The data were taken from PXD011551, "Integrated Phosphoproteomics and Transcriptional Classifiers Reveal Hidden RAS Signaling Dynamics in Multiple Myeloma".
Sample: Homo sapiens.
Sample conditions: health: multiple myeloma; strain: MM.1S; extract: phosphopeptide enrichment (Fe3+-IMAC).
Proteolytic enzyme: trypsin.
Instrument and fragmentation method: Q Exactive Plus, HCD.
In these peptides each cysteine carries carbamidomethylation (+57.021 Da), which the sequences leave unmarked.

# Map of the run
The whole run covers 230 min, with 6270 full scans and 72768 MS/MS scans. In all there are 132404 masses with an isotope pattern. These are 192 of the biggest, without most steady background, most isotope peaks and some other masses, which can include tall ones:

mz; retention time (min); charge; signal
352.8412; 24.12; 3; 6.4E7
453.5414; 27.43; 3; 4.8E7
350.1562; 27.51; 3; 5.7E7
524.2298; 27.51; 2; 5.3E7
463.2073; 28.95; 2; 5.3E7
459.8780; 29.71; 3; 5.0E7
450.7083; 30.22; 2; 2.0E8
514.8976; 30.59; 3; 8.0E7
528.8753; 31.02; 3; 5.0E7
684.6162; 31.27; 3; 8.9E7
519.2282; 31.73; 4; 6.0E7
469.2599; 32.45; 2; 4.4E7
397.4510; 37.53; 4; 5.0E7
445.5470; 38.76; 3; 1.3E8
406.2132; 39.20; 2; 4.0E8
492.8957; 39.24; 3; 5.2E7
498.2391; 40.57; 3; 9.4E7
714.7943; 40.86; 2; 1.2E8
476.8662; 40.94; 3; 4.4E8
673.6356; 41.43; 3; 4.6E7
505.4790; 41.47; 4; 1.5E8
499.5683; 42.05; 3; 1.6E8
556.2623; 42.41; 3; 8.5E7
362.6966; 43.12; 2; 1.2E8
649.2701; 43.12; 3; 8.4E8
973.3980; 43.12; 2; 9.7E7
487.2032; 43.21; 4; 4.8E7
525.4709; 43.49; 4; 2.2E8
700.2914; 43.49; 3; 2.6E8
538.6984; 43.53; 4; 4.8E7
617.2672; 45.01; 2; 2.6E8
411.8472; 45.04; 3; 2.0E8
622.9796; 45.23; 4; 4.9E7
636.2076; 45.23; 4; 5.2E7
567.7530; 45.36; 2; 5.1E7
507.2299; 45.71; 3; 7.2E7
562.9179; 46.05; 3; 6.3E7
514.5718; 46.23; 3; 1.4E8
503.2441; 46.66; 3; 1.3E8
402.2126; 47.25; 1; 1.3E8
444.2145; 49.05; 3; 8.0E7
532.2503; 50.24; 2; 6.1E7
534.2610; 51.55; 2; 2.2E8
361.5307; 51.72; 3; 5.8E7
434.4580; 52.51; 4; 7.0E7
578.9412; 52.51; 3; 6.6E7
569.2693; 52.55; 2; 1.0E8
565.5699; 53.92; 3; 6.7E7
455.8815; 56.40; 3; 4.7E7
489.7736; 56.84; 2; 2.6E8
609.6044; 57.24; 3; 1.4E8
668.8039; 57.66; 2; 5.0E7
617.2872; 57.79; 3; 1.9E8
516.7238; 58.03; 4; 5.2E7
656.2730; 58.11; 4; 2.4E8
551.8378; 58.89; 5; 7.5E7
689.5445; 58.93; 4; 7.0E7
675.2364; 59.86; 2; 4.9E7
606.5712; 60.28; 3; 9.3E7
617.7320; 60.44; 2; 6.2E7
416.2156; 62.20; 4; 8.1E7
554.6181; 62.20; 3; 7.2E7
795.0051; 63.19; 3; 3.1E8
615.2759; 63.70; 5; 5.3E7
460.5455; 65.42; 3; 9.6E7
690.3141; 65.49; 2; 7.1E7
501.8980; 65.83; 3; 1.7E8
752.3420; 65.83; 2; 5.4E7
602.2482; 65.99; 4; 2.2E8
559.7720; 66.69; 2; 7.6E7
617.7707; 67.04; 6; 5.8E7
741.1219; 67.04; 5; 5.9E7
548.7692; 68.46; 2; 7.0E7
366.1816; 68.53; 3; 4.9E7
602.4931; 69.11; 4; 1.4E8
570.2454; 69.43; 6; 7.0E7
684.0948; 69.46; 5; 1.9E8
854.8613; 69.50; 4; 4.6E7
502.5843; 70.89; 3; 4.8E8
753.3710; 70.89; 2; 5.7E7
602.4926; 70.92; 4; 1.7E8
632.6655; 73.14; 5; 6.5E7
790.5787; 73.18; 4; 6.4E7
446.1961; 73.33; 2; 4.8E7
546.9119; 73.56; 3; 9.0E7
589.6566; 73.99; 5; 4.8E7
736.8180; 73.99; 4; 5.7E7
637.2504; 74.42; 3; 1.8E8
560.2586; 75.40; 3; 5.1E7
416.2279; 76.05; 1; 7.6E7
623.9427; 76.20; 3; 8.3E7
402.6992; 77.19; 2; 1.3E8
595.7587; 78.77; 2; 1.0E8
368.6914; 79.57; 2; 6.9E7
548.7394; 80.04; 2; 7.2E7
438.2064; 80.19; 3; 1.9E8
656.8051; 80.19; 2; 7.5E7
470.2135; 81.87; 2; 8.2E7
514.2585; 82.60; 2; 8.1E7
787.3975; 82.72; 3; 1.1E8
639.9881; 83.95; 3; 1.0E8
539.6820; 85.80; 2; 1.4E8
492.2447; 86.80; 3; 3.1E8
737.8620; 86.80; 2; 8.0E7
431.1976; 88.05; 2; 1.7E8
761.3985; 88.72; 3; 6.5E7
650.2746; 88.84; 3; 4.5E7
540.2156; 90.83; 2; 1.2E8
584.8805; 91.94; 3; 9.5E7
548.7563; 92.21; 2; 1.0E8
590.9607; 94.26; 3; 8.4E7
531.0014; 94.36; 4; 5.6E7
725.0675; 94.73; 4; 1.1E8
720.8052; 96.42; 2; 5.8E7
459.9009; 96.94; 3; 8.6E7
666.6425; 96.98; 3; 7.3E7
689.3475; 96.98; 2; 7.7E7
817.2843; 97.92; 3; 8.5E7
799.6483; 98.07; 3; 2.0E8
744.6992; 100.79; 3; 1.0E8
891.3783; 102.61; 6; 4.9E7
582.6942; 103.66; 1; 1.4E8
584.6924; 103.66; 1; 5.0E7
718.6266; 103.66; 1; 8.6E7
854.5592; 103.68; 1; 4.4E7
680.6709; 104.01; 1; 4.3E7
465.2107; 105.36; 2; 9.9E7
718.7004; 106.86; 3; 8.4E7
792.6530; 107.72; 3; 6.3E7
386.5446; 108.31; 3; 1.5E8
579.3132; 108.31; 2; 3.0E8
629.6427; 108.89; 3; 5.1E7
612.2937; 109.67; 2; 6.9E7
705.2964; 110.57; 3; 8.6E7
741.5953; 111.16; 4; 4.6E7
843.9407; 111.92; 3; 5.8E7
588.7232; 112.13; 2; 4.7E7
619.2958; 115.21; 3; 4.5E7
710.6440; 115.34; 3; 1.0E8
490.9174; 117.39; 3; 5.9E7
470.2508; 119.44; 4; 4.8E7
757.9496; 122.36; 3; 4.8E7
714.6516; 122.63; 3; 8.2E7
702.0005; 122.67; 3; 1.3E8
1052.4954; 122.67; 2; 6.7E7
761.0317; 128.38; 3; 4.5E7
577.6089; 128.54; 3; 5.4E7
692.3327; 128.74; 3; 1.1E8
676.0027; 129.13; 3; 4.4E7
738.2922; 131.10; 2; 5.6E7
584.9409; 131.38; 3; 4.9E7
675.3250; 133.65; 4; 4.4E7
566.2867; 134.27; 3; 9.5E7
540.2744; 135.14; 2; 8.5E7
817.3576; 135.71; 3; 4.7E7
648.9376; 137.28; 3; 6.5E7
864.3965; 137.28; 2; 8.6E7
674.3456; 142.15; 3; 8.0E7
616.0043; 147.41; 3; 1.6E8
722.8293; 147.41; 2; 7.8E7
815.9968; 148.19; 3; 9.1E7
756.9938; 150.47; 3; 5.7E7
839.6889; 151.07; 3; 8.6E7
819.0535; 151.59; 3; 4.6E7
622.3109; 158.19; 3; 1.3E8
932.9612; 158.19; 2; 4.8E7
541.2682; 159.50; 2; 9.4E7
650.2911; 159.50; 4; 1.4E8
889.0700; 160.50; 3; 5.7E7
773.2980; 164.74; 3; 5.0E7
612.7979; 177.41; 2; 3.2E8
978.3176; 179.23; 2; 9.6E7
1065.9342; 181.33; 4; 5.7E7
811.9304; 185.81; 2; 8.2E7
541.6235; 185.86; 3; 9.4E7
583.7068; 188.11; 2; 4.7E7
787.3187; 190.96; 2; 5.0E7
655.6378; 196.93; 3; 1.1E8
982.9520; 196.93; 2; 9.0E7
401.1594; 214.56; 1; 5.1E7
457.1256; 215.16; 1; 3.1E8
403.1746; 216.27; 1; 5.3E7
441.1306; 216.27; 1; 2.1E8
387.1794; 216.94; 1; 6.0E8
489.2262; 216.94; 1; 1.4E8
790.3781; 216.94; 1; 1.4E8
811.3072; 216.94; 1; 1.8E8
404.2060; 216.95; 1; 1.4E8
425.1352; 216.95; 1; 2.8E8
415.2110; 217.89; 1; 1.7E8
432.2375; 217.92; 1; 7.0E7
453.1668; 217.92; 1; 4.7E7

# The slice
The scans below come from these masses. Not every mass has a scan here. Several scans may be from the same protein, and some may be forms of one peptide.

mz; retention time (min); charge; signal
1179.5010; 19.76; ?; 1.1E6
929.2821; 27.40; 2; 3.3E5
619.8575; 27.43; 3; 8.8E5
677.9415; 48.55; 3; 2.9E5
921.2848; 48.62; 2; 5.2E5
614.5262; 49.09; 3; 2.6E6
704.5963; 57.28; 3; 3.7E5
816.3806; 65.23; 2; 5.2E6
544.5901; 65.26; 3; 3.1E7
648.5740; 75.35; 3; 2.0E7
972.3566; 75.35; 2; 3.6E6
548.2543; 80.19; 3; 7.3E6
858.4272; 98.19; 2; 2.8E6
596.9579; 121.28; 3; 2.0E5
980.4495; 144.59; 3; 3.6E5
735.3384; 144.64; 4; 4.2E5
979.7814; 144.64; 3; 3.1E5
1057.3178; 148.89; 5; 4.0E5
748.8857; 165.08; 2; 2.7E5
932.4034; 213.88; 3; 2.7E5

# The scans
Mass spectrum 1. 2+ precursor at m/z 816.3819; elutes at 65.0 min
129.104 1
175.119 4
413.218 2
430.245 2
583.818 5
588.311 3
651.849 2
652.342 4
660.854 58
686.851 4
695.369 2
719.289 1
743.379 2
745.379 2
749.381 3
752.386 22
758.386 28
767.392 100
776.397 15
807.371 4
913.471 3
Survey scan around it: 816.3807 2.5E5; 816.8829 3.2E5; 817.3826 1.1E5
Top candidate: GSS[Phospho]PGPRPVEGTPASR [0.90]
From: Chromatin assembly factor 1 subunit B (CHAF1B, Q13112)
Fragment annotation: y1 +R (175.119), y4 +PAS (430.245), y6 +GT (588.311), y9 +PVE (913.471), y11++ +PR (583.818), y13++ +PG (660.854), b7 (719.289), y4-NH3 (413.218), y13-H2O++ (651.849), y13-NH3++ (652.342), y14-H3PO4++ (695.369), prec-H3PO4++ (767.392), prec-H2O++ (807.371)

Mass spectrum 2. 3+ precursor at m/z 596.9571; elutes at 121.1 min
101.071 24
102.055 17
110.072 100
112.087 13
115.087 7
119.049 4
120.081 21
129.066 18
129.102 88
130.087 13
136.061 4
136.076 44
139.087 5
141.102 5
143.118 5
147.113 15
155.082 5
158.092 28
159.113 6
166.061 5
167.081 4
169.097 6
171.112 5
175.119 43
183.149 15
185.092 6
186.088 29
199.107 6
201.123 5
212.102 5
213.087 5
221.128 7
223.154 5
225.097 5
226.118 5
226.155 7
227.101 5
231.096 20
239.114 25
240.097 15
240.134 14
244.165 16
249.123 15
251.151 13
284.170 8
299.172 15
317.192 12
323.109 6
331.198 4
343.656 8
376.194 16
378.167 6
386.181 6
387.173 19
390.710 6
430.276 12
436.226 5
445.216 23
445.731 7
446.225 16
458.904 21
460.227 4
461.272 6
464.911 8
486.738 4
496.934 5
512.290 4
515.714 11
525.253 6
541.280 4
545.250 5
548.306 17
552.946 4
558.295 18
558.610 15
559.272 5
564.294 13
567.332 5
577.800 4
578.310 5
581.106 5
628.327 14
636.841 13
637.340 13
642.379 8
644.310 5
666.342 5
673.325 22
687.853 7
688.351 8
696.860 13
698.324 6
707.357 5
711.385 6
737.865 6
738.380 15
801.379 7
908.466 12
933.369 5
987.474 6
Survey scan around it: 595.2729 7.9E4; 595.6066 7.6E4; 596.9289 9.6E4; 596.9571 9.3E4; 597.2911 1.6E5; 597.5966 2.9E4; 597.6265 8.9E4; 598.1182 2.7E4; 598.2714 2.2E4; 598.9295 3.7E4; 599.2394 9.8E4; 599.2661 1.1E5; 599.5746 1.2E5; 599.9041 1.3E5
Top candidate: NAIHTFVQS[Phospho]GSHLAAR [0.95]
From: Catalase (CAT, P04040)
Fragment annotation: y1 +R (175.119), y3 +AA (317.192), y4 +L (430.276), y5 +H (567.332), y5++ (284.170), y7 +GS (711.385), b2 +NA (186.088), b3 +I (299.172), b4 +H (436.226), y6-NH3 (637.340), y8-H3PO4++ (390.710), y9-H3PO4 (908.466), y11-H3PO4++ (577.800), y12-H3PO4++ (628.327), y13-H3PO4++ (696.860), b6-H2O (666.342), b13-H3PO4++ (687.853), a2 (158.092), prec-H3PO4+++ (564.294), internal HTF (386.181), imm. Q (101.071), imm. H (110.072), imm. R-NH3 (112.087), imm. F (120.081), b13-H3PO4++ M+1 (688.351)

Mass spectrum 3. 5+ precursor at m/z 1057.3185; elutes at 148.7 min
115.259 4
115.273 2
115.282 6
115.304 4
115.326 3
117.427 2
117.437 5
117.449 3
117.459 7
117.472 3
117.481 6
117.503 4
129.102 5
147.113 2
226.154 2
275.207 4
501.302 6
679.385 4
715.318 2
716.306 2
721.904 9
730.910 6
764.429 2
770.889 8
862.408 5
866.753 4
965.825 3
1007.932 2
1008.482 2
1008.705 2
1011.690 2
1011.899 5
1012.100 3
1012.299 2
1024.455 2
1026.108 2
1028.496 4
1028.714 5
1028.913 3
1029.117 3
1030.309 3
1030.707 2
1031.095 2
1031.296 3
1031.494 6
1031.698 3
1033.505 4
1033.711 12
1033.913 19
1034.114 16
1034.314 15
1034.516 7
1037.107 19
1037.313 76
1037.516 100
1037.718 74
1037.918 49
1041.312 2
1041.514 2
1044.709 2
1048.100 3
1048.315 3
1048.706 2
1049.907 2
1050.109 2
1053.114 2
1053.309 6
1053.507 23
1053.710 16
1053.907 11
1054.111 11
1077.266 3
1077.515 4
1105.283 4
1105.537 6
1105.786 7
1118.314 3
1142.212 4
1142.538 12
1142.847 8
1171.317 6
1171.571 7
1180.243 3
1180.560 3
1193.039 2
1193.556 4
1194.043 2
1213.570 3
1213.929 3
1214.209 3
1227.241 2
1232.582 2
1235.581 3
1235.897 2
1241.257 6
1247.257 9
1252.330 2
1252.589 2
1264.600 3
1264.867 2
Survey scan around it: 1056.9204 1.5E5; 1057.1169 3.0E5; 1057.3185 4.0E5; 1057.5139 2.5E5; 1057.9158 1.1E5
Top candidate: no peptide assigned

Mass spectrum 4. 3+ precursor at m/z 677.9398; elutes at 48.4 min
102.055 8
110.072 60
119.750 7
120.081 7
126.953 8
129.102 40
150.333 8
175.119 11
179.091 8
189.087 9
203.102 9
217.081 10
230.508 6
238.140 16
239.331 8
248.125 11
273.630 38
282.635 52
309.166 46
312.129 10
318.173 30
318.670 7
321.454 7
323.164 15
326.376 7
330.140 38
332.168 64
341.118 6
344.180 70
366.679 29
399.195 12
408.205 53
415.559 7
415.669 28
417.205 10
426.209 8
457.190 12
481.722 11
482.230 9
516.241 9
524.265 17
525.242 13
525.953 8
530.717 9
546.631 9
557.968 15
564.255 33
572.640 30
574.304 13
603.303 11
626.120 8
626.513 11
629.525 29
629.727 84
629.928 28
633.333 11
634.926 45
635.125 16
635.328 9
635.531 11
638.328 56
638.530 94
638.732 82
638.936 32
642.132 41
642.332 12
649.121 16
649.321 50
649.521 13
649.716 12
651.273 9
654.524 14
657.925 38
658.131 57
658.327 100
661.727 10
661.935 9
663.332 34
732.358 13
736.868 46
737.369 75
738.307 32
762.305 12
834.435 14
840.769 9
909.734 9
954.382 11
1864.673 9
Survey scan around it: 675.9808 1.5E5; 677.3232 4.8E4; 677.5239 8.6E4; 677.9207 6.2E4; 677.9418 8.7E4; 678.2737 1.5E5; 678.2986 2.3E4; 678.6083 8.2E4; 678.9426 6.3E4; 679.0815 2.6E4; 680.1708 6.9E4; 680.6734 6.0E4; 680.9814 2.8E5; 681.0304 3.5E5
Top candidate: RGGHSS[Phospho]VSTESESSSFHSS [0.80]; else RGGHS[Phospho]SVSTESESSSFHSS [0.20]
From: C-X-C chemokine receptor type 4 (CXCR4, P61073)
Fragment annotation under the best match: y3 +HSS (330.140), y6 +SSF (651.273), y7 +S (738.307), y9 +SE (954.382), b4 (408.205), b5++ +S (248.125), y3-H2O (312.129), b6-H3PO4 (564.255), b6-H3PO4++ (282.635), b7-H3PO4 (663.332), b7-H3PO4++ (332.168), b8-H2O++ (415.669), b9-H3PO4++ (426.209), b10-H2O++ (530.717), imm. E (102.055), imm. H (110.072), imm. F (120.081)

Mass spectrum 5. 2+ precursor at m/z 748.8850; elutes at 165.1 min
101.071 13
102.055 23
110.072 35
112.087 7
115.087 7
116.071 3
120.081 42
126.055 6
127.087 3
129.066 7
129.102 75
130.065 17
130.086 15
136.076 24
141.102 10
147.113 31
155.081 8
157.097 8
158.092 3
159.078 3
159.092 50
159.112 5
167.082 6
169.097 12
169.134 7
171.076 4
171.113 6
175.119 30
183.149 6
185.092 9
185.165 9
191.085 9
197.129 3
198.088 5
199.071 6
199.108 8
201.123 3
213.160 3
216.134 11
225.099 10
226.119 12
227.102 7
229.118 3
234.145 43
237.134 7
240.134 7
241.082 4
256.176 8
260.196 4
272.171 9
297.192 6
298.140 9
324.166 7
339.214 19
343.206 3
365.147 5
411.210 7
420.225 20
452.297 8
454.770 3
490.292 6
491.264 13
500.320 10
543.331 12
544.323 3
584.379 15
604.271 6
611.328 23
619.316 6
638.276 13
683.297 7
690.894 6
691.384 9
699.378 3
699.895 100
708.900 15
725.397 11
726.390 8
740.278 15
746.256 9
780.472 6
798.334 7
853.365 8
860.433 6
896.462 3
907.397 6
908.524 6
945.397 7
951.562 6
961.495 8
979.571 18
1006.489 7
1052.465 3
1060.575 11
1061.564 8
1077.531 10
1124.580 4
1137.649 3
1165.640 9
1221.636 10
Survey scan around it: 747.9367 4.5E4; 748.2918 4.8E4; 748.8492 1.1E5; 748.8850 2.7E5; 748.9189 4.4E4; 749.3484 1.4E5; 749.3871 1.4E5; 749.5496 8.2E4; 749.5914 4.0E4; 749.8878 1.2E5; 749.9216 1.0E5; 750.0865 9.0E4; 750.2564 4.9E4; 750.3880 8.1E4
Top candidate: RVT[Phospho]LNTLQAWSK [0.98]
From: Chromatin assembly factor 1 subunit B (CHAF1B, Q13112)
Fragment annotation: y1 +K (147.113), y2 +S (234.145), y3 +W (420.225), y4 +A (491.264), y5 +Q (619.316), y9 (1060.575), b2 +RV (256.176), b8 (1006.489), b9 +A (1077.531), y1-H2O (129.102), y1-NH3 (130.086), y2-H2O (216.134), b3-H3PO4 (339.214), b4-H3PO4 (452.297), b7-H3PO4 (780.472), b7-H2O (860.433), b8-H3PO4 (908.524), b8-H3PO4++ (454.770), b9-H3PO4 (979.571), b9-H3PO4++ (490.292), b10-H3PO4 (1165.640), prec-H3PO4++ (699.895), imm. Q (101.071), imm. R-NH3 (112.087), imm. W (159.092)

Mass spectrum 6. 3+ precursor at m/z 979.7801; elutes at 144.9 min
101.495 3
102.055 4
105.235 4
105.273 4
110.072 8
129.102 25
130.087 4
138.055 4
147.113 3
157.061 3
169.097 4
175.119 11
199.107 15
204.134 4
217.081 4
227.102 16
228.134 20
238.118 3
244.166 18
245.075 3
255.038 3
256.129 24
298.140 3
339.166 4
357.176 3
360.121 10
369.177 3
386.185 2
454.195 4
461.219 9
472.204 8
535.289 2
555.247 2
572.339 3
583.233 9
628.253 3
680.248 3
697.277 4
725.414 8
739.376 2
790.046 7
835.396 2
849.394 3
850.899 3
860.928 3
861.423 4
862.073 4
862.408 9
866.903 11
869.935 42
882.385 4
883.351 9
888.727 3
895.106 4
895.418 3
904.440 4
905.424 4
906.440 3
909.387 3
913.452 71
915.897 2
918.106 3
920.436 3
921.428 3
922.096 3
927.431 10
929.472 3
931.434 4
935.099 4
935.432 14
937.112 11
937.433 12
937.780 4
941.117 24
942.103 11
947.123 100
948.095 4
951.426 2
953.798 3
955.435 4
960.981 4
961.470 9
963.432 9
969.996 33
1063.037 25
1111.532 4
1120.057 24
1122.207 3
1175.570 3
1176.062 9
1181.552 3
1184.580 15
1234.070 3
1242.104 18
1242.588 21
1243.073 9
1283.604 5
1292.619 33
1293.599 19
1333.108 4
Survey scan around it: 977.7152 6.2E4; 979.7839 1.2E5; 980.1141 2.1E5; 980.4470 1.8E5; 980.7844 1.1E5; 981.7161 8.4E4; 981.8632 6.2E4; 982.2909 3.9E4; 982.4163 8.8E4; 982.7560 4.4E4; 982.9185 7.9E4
Top candidate: SS[Phospho]VTDENWLSPRPASGPSSRPTSPCGK [0.50]; else S[Phospho]SVTDENWLSPRPASGPSSRPTSPCGK [0.40]
From: Nuclear factor of activated T-cells, cytoplasmic 3 (NFATC3, Q12968)
Fragment annotation under the best match: y1 +K (147.113), y2 +G (204.134), y4 +PC (461.219), y17++ (869.935), y18++ +S (913.452), y19++ +L (969.996), y20++ +W (1063.037), y21++ +N (1120.057), y22++ +E (1184.580), y23++ +D (1242.104), y24++ +T (1292.619), y25+++ +V (895.106), b2 +SS[Phospho] (255.038), y1-H2O (129.102), y1-NH3 (130.087), y17-H2O++ (860.928), y17-NH3++ (861.423), y18-H2O++ (904.440), y19-H2O++ (960.981), y22-H2O++ (1175.570), y22-NH3++ (1176.062), y24-H2O++ (1283.604), b2-H3PO4 (157.061), b3-H3PO4 (256.129), b4-H3PO4 (357.176), b5-H3PO4 (472.204), prec-H3PO4+++ (947.123), internal PA (169.097), internal PT (199.107), internal TD (217.081), internal DE (245.075), imm. E (102.055)

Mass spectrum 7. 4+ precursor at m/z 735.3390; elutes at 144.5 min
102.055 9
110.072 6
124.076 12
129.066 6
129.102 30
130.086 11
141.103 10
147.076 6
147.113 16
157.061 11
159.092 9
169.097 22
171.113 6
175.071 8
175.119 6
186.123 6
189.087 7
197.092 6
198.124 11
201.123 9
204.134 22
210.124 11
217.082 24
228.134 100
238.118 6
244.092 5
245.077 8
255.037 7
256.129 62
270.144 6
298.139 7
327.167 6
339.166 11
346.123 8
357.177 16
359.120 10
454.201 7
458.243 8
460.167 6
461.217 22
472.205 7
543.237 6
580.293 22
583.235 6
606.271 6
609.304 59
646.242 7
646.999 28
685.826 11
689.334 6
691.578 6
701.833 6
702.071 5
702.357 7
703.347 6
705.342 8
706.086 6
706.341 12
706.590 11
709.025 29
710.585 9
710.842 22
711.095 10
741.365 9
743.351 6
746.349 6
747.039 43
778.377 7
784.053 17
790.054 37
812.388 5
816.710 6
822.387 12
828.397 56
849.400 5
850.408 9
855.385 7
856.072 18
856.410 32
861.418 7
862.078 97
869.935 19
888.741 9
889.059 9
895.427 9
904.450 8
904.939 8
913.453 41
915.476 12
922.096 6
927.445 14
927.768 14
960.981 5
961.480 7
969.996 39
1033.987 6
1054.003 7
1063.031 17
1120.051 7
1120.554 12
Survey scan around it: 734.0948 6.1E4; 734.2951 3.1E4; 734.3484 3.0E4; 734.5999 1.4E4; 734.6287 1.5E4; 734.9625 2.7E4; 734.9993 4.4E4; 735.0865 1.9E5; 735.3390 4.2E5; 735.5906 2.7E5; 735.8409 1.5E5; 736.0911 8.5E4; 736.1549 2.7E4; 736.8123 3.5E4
Top candidate: SS[Phospho]VTDENWLSPRPASGPSSRPTSPCGK with an M+1 precursor [0.60]; else S[Phospho]SVTDENWLSPRPASGPSSRPTSPCGK with an M+1 precursor [0.30]; else SSVT[Phospho]DENWLSPRPASGPSSRPTSPCGK with an M+1 precursor [0.10]
From: Nuclear factor of activated T-cells, cytoplasmic 3 (NFATC3, Q12968)
Fragment annotation under the best match: y1 +K (147.113), y2 +G (204.134), y4 +PC (461.217), y7 +PTS (746.349), y17++ (869.935), y17+++ (580.293), y18++ +S (913.453), y18+++ (609.304), y19++ +L (969.996), y19+++ (646.999), y20++ +W (1063.031), y20+++ (709.025), y21++ +N (1120.051), y21+++ (747.039), y22+++ +E (790.054), y23+++ +D (828.397), y24+++ +T (862.078), b2 +SS[Phospho] (255.037), y1-H2O (129.102), y1-NH3 (130.086), y2-H2O (186.123), y14-H2O++ (685.826), y17-NH3++ (861.418), y18-H2O++ (904.450), y18-NH3++ (904.939), y19-H2O++ (960.981), y19-NH3++ (961.480), b2-H3PO4 (157.061), b3-H3PO4 (256.129), b4-H3PO4 (357.177), b5-H3PO4 (472.205), prec-H3PO4++++ (710.585), internal PA-CO (141.103), internal SS-CO (147.076), internal PA (169.097), internal SS (175.071), internal TS (189.087), internal VT (201.123), internal TD (217.082), internal EN (244.092), internal DE (245.077), internal TDE (346.123), internal DEN (359.120), internal TDEN (460.167), imm. E (102.055), imm. W (159.092), prec-H3PO4++++ M+1 (710.842), prec-H3PO4++++ M+2 (711.095), y21++ M+1 (1120.554)

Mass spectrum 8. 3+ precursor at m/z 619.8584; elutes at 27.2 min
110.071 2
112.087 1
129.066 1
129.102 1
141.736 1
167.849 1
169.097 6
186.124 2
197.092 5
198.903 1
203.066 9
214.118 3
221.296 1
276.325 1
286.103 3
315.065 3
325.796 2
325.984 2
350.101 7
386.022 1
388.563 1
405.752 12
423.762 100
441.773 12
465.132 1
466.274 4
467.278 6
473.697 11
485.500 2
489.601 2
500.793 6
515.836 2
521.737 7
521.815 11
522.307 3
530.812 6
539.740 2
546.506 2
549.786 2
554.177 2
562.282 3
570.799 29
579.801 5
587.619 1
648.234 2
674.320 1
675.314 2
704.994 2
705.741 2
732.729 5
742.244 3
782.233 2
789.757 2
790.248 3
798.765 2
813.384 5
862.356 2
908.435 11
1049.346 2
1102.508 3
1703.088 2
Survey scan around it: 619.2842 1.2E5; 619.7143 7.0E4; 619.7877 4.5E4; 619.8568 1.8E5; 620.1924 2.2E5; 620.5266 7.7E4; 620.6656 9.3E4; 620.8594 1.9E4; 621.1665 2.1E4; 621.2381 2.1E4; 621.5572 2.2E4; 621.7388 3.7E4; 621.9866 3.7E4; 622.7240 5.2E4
Top candidate: VNGDDHHEEDM[Oxidation]DM[Oxidation]S[Phospho]D [0.90]
From: Serine/arginine-rich splicing factor 11 (SRSF11, Q05519)
Fragment annotation: b2 +VN (214.118), b11++ (648.234), b12++ +D (705.741), y2-H3PO4 (203.066), y3-H3PO4 (350.101), y4-H3PO4 (465.132), b2-NH3 (197.092), a2 (186.124), imm. H (110.071)

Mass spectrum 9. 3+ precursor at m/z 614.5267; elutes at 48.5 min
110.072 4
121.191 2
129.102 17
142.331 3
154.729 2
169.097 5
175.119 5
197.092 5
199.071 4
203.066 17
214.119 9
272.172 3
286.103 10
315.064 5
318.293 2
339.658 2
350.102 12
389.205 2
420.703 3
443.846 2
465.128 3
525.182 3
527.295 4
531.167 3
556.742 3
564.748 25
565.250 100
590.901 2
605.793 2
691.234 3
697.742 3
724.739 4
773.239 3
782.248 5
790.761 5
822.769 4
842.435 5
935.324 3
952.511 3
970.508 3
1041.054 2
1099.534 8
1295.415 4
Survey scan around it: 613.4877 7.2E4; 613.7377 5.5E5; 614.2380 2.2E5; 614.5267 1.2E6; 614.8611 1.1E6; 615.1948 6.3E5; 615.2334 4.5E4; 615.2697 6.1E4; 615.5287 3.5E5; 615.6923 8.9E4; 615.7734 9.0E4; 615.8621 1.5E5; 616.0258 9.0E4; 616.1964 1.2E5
Top candidate: VNGDDHHEEDMDM[Oxidation]S[Phospho]D [0.90]
From: Serine/arginine-rich splicing factor 11 (SRSF11, Q05519)
Fragment annotation: b2 +VN (214.119), b12++ (697.742), y2-H3PO4 (203.066), y3-H3PO4 (350.102), y4-H3PO4 (465.128), y14-H3PO4++ (822.769), b2-NH3 (197.092), imm. H (110.072)

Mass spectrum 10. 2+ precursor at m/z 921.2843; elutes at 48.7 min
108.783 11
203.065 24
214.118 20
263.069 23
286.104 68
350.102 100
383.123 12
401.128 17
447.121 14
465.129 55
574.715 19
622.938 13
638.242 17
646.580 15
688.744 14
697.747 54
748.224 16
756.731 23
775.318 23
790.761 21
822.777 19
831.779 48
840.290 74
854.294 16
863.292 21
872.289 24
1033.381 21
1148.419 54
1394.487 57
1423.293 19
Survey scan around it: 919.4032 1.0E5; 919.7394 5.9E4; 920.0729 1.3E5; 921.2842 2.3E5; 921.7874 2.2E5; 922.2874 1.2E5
Top candidate: VNGDDHHEEDMDM[Oxidation]S[Phospho]D [0.99]
From: Serine/arginine-rich splicing factor 11 (SRSF11, Q05519)
Fragment annotation: b2 +VN (214.118), b6 (638.242), b7 +H (775.318), b9 +EE (1033.381), b10 +D (1148.419), b10++ (574.715), b12 +MD (1394.487), b12++ (697.747), y2-H3PO4 (203.065), y3-H3PO4 (350.102), y4-H3PO4 (465.129), b12-H2O++ (688.744), prec-H3PO4++ (872.289), internal DM[Oxidation] (263.069)

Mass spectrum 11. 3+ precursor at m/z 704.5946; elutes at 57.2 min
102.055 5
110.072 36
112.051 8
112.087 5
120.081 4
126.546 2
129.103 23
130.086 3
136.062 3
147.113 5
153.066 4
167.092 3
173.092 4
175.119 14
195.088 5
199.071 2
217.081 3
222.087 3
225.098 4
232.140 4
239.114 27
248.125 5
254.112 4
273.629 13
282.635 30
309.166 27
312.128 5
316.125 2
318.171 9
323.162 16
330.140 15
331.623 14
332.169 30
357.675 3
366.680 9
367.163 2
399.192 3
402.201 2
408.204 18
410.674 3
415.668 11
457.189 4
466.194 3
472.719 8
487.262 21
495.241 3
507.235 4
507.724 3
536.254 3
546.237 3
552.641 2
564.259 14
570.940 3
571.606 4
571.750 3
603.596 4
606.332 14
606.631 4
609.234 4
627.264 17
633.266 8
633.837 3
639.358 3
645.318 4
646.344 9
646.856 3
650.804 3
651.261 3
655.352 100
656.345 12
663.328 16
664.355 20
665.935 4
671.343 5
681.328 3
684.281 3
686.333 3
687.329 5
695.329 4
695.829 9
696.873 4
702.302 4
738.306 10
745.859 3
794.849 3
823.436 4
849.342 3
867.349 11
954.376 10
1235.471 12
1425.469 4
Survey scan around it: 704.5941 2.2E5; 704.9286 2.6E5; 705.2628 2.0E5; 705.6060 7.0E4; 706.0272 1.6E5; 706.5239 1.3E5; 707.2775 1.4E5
Top candidate: RGGHSS[Phospho]VS[Phospho]TESESSSFHSS [0.95]
From: C-X-C chemokine receptor type 4 (CXCR4, P61073)
Fragment annotation: y3 +HSS (330.140), y7 (738.306), y8 +E (867.349), y9 +S (954.376), b4 (408.204), b5 +S (495.241), b5++ (248.125), b6++ +S[Phospho] (331.623), y3-H2O (312.128), y5-H2O (546.237), y6-H2O (633.266), y8-H2O (849.342), b6-H3PO4 (564.259), b6-H3PO4++ (282.635), b7-H3PO4 (663.328), b7-H3PO4++ (332.169), b8-H3PO4++ (415.668), b9-H3PO4++ (466.194), imm. E (102.055), imm. H (110.072), imm. R-NH3 (112.087), imm. F (120.081)

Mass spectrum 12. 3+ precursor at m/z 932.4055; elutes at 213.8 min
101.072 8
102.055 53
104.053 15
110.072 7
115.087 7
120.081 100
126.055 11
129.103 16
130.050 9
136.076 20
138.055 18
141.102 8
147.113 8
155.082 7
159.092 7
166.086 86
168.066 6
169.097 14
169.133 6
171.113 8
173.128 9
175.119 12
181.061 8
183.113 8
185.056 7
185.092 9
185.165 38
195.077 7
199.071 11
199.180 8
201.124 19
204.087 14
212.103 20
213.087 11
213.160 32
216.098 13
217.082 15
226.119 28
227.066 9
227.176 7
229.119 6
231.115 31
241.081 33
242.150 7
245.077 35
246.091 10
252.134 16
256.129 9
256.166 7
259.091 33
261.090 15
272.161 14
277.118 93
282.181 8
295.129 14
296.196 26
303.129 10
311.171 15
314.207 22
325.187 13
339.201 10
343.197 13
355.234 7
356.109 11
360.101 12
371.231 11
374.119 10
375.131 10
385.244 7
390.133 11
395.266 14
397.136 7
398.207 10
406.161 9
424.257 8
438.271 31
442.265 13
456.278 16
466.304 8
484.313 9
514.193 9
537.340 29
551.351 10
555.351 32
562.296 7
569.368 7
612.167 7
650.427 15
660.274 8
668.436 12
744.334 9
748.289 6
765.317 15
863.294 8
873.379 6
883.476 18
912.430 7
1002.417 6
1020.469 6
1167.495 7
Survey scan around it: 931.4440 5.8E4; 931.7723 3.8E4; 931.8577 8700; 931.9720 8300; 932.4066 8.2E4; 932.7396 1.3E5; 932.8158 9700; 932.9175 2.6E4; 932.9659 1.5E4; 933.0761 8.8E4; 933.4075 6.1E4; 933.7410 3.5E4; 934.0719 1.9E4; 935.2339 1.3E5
Top candidate: IVTVAAISQDS[Phospho]NPAT[Phospho]PNVSTNMEEF [0.45]; else IVTVAAISQDSNPAT[Phospho]PNVS[Phospho]TNMEEF [0.15]; else IVTVAAISQDS[Phospho]NPATPNVS[Phospho]TNMEEF [0.05]; else IVTVAAISQDSNPAT[Phospho]PNVST[Phospho]NMEEF [0.05]
From: Transcription factor Sp4 (SP4, Q02446), if the peptide is right
Fragment annotation under the best match: y1 +F (166.086), y2 +E (295.129), y10 (1167.495), b2 +IV (213.160), b3 +T (314.207), b5 +VA (484.313), b6 +A (555.351), b7 +I (668.436), y2-H2O (277.118), y3-H2O (406.161), b3-H2O (296.196), b4-H2O (395.266), b5-H2O (466.304), b6-H2O (537.340), b7-H2O (650.427), a2 (185.165), internal VAA (242.150), internal AAI (256.166), internal TVA (272.161), internal STN (303.129), internal PNV (311.171), internal TVAA (343.197), internal VAAI (355.234), internal VTVA (371.231), internal NME (375.131), internal MEE (390.133), internal PNVS (398.207), internal PAT[Phospho]PNV (660.274), imm. Q (101.072), imm. E (102.055), imm. M (104.053), imm. F (120.081)

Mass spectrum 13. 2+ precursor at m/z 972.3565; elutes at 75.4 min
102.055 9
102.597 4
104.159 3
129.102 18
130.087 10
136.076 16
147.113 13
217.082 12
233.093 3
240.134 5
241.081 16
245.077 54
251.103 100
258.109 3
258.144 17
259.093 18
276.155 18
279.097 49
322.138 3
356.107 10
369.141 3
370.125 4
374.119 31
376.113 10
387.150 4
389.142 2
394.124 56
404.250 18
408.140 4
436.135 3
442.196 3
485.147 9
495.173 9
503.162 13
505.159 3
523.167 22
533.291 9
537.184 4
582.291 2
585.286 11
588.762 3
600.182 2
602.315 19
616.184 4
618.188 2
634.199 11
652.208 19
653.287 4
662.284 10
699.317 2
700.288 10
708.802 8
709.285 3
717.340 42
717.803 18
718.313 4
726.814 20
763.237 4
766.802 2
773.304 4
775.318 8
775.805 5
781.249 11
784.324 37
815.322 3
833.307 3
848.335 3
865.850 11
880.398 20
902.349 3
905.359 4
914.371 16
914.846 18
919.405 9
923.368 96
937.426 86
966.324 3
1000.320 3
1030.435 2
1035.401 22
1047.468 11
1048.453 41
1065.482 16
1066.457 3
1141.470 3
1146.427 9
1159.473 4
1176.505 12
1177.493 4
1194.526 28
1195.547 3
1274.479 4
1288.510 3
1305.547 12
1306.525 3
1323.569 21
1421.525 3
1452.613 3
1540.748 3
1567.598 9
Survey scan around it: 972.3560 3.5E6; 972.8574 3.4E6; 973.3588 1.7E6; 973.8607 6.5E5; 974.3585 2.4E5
Top candidate: DYDEEEQGYDS[Phospho]EKEK [0.99]
From: Serine/arginine-rich splicing factor 11 (SRSF11, Q05519)
Fragment annotation: y1 +K (147.113), y2 +E (276.155), y3 +K (404.250), y4 +E (533.291), y5 +S[Phospho] (700.288), y6 +D (815.322), y8 +GY (1035.401), y12++ (775.805), y13++ +D (833.307), y14++ +Y (914.846), b2 +DY (279.097), b3 +D (394.124), b4 +E (523.167), b5 +E (652.208), b6 +E (781.249), b8 +QG (966.324), y1-H2O (129.102), y1-NH3 (130.087), y2-H2O (258.144), y5-H3PO4 (602.315), y6-H3PO4 (717.340), y7-H3PO4 (880.398), y8-H3PO4 (937.426), y9-H3PO4 (1065.482), y9-NH3 (1146.427), y10-H3PO4 (1194.526), y10-H2O (1274.479), y11-H3PO4 (1323.569), y11-H3PO4++ (662.284), y12-H3PO4 (1452.613), y12-H3PO4++ (726.814), y13-H3PO4++ (784.324), y14-H3PO4++ (865.850), b3-H2O (376.113), b4-H2O (505.159), b5-H2O (634.199), b6-H2O (763.237), a2 (251.103), a4 (495.173), prec-H3PO4++ (923.368), internal DE-CO (217.082), internal EE-H2O (241.081), internal DE (245.077), internal EQ (258.109), internal EE (259.093), internal DEE-H2O (356.107), internal EEQ-H2O (369.141), internal DEE (374.119), internal EEQ (387.150), internal YDE (408.140), internal DEEE (503.162), internal YDEE (537.184), imm. E (102.055), imm. Y (136.076)

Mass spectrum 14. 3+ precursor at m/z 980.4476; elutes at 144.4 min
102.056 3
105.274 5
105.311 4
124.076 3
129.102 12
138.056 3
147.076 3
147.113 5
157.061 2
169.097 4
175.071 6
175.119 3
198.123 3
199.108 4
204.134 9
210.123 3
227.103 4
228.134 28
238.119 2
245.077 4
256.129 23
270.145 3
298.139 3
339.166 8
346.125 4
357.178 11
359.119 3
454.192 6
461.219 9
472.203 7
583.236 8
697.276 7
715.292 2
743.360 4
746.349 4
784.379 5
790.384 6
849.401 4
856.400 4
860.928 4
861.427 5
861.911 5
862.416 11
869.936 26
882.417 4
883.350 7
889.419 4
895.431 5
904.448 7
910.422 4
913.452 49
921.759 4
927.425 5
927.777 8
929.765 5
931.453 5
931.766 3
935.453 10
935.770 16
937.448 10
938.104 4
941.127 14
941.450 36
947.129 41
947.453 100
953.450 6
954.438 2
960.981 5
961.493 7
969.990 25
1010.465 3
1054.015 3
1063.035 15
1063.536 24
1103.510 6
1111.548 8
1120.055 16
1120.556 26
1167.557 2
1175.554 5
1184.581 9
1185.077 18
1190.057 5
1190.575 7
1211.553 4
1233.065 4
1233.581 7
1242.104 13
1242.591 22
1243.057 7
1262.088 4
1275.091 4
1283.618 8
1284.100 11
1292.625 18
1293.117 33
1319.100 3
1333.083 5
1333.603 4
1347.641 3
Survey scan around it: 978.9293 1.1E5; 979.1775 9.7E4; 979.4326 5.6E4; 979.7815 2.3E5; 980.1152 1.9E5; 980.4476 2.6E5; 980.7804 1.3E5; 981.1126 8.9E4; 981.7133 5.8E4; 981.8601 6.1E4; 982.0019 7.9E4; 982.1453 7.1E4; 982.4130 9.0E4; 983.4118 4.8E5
Top candidate: SSVT[Phospho]DENWLSPRPASGPSSRPTSPCGK with an M+2 precursor [0.45]; else S[Phospho]SVTDENWLSPRPASGPSSRPTSPCGK with an M+2 precursor [0.30]; else SS[Phospho]VTDENWLSPRPASGPSSRPTSPCGK with an M+2 precursor [0.20]
From: Nuclear factor of activated T-cells, cytoplasmic 3 (NFATC3, Q12968)
Fragment annotation under the best match: y1 +K (147.113), y2 +G (204.134), y4 +PC (461.219), y7 +PTS (746.349), y15++ (743.360), y17++ +PR (869.936), y18++ +S (913.452), y19++ +L (969.990), y20++ +W (1063.035), y21++ +N (1120.055), y22++ +E (1184.581), y25+++ +VT[Phospho]D (921.759), b2 +SS (175.071), y1-H2O (129.102), y17-H2O++ (860.928), y17-NH3++ (861.427), y18-H2O++ (904.448), y19-H2O++ (960.981), y21-NH3++ (1111.548), y23-NH3++ (1233.581), y24-H3PO4++ (1283.618), b2-H2O (157.061), b3-H2O (256.129), b4-H3PO4 (357.178), b5-H3PO4 (472.203), b7-H3PO4 (715.292), b17-H3PO4++ (882.417), a2 (147.076), internal DEN (359.119), imm. E (102.056), y20++ M+1 (1063.536), y21++ M+1 (1120.556), y22++ M+1 (1185.077)

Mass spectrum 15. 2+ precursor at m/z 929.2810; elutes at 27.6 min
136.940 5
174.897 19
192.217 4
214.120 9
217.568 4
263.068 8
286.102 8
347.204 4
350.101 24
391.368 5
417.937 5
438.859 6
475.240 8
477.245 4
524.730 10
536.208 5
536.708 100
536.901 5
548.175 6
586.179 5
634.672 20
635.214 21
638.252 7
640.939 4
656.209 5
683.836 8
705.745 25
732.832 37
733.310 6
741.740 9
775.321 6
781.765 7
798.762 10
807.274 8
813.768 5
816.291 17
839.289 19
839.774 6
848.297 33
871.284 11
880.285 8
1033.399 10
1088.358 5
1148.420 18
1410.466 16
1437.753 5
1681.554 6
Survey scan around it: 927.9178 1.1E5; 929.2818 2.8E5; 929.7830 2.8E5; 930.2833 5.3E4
Compared with scan 10, this peptide measures about 15.99 Da heavier. Shared peaks include that scan's b2, b6, b7, b9 and b10. Shifted by that mass, divided by the ion's charge: scan 10's b12 to 1410.466, b12++ to 705.745.
Top candidate: VNGDDHHEEDM[Oxidation]DM[Oxidation]S[Phospho]D [0.99]
From: Serine/arginine-rich splicing factor 11 (SRSF11, Q05519)
Fragment annotation: b2 +VN (214.120), b6 (638.252), b7 +H (775.321), b9 +EE (1033.399), b10 +D (1148.420), b12 +M[Oxidation]D (1410.466), b12++ (705.745), y3-H3PO4 (350.101), b14-H3PO4++ (813.768), prec-H3PO4++ (880.285)

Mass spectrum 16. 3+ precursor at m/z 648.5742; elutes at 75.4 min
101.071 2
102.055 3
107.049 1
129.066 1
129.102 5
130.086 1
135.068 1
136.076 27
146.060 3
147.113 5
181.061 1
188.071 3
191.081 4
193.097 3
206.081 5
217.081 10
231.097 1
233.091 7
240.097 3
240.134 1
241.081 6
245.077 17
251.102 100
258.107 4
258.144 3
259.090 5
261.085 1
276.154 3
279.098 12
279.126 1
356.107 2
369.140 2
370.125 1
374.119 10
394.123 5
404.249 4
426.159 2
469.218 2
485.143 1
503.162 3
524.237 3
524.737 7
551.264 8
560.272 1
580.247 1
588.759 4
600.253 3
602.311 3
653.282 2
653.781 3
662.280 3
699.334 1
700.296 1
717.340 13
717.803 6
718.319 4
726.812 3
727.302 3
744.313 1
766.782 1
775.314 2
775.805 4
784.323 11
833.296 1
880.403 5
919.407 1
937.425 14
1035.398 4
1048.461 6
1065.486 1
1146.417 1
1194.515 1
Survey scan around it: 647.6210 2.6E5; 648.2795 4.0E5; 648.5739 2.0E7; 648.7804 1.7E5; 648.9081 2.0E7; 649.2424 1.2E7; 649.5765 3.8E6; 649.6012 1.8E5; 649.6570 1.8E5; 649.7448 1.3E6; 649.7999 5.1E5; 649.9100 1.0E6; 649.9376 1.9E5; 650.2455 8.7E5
Same neutral mass as scan 13, in a different charge state and at about the same time. Shared peaks include that scan's b3, y1, y2, y3, y5, y8, y12++ and y13++.
Top candidate: DYDEEEQGYDS[Phospho]EKEK [0.99]
From: Serine/arginine-rich splicing factor 11 (SRSF11, Q05519)
Fragment annotation: y1 +K (147.113), y2 +E (276.154), y3 +K (404.249), y5 +S[Phospho]E (700.296), y8 +GYD (1035.398), y12++ (775.805), y13++ +D (833.296), b2 +DY (279.098), b3 +D (394.123), y1-H2O (129.102), y1-NH3 (130.086), y2-H2O (258.144), y5-H3PO4 (602.311), y6-H3PO4 (717.340), y7-H3PO4 (880.403), y8-H3PO4 (937.425), y8-H3PO4++ (469.218), y9-H3PO4 (1065.486), y9-NH3 (1146.417), y10-H3PO4 (1194.515), y11-H3PO4++ (662.280), y12-H3PO4++ (726.812), y12-H2O++ (766.782), y13-H3PO4++ (784.323), b2-H2O (261.085), a2 (251.102), internal DE-CO (217.081), internal EE-CO (231.097), internal EQ-H2O (240.097), internal EE-H2O (241.081), internal DE (245.077), internal EQ (258.107), internal EE (259.090), internal DEE-H2O (356.107), internal DEE (374.119), internal DEEE (503.162), imm. Q (101.071), imm. E (102.055), imm. Y (136.076)

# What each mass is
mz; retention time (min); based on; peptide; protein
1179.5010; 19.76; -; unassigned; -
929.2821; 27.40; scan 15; VNGDDHHEEDM[Oxidation]DM[Oxidation]S[Phospho]D; SRSF11
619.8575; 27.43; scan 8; VNGDDHHEEDM[Oxidation]DM[Oxidation]S[Phospho]D; SRSF11
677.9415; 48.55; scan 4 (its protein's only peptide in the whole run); RGGHSS[Phospho]VSTESESSSFHSS (site uncertain); CXCR4 (rests on one peptide)
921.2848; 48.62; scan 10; VNGDDHHEEDMDM[Oxidation]S[Phospho]D; SRSF11
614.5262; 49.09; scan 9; VNGDDHHEEDMDM[Oxidation]S[Phospho]D; SRSF11
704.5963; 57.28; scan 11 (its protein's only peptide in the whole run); RGGHSS[Phospho]VS[Phospho]TESESSSFHSS; CXCR4 (rests on one peptide)
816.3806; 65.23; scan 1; GSS[Phospho]PGPRPVEGTPASR; CHAF1B
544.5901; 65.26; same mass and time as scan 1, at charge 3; GSS[Phospho]PGPRPVEGTPASR; CHAF1B
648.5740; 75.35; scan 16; DYDEEEQGYDS[Phospho]EKEK; SRSF11
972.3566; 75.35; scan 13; DYDEEEQGYDS[Phospho]EKEK; SRSF11
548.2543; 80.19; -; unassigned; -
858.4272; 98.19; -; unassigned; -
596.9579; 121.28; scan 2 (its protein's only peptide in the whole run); NAIHTFVQS[Phospho]GSHLAAR; CAT (rests on one peptide)
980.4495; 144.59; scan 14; SSVT[Phospho]DENWLSPRPASGPSSRPTSPCGK with an M+2 precursor (site uncertain); NFATC3
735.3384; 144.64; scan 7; SS[Phospho]VTDENWLSPRPASGPSSRPTSPCGK with an M+1 precursor (site uncertain); NFATC3
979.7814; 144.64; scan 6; SS[Phospho]VTDENWLSPRPASGPSSRPTSPCGK (site uncertain); NFATC3
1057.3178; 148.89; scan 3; unassigned; -
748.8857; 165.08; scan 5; RVT[Phospho]LNTLQAWSK; CHAF1B
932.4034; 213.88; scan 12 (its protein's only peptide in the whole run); IVTVAAISQDS[Phospho]NPAT[Phospho]PNVSTNMEEF (only a guess); SP4, if the peptide is right (rests on one peptide)

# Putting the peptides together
- Scans 1 and 5: 2 peptides of Chromatin assembly factor 1 subunit B (CHAF1B, Q13112). These scans cover residues 408-423 and 483-494 of its 559 residues.
- Scans 8, 9, 10, 13, 15 and 16: 2 peptides of Serine/arginine-rich splicing factor 11 (SRSF11, Q05519). These scans cover residues 424-438 and 470-484 of its 484 residues.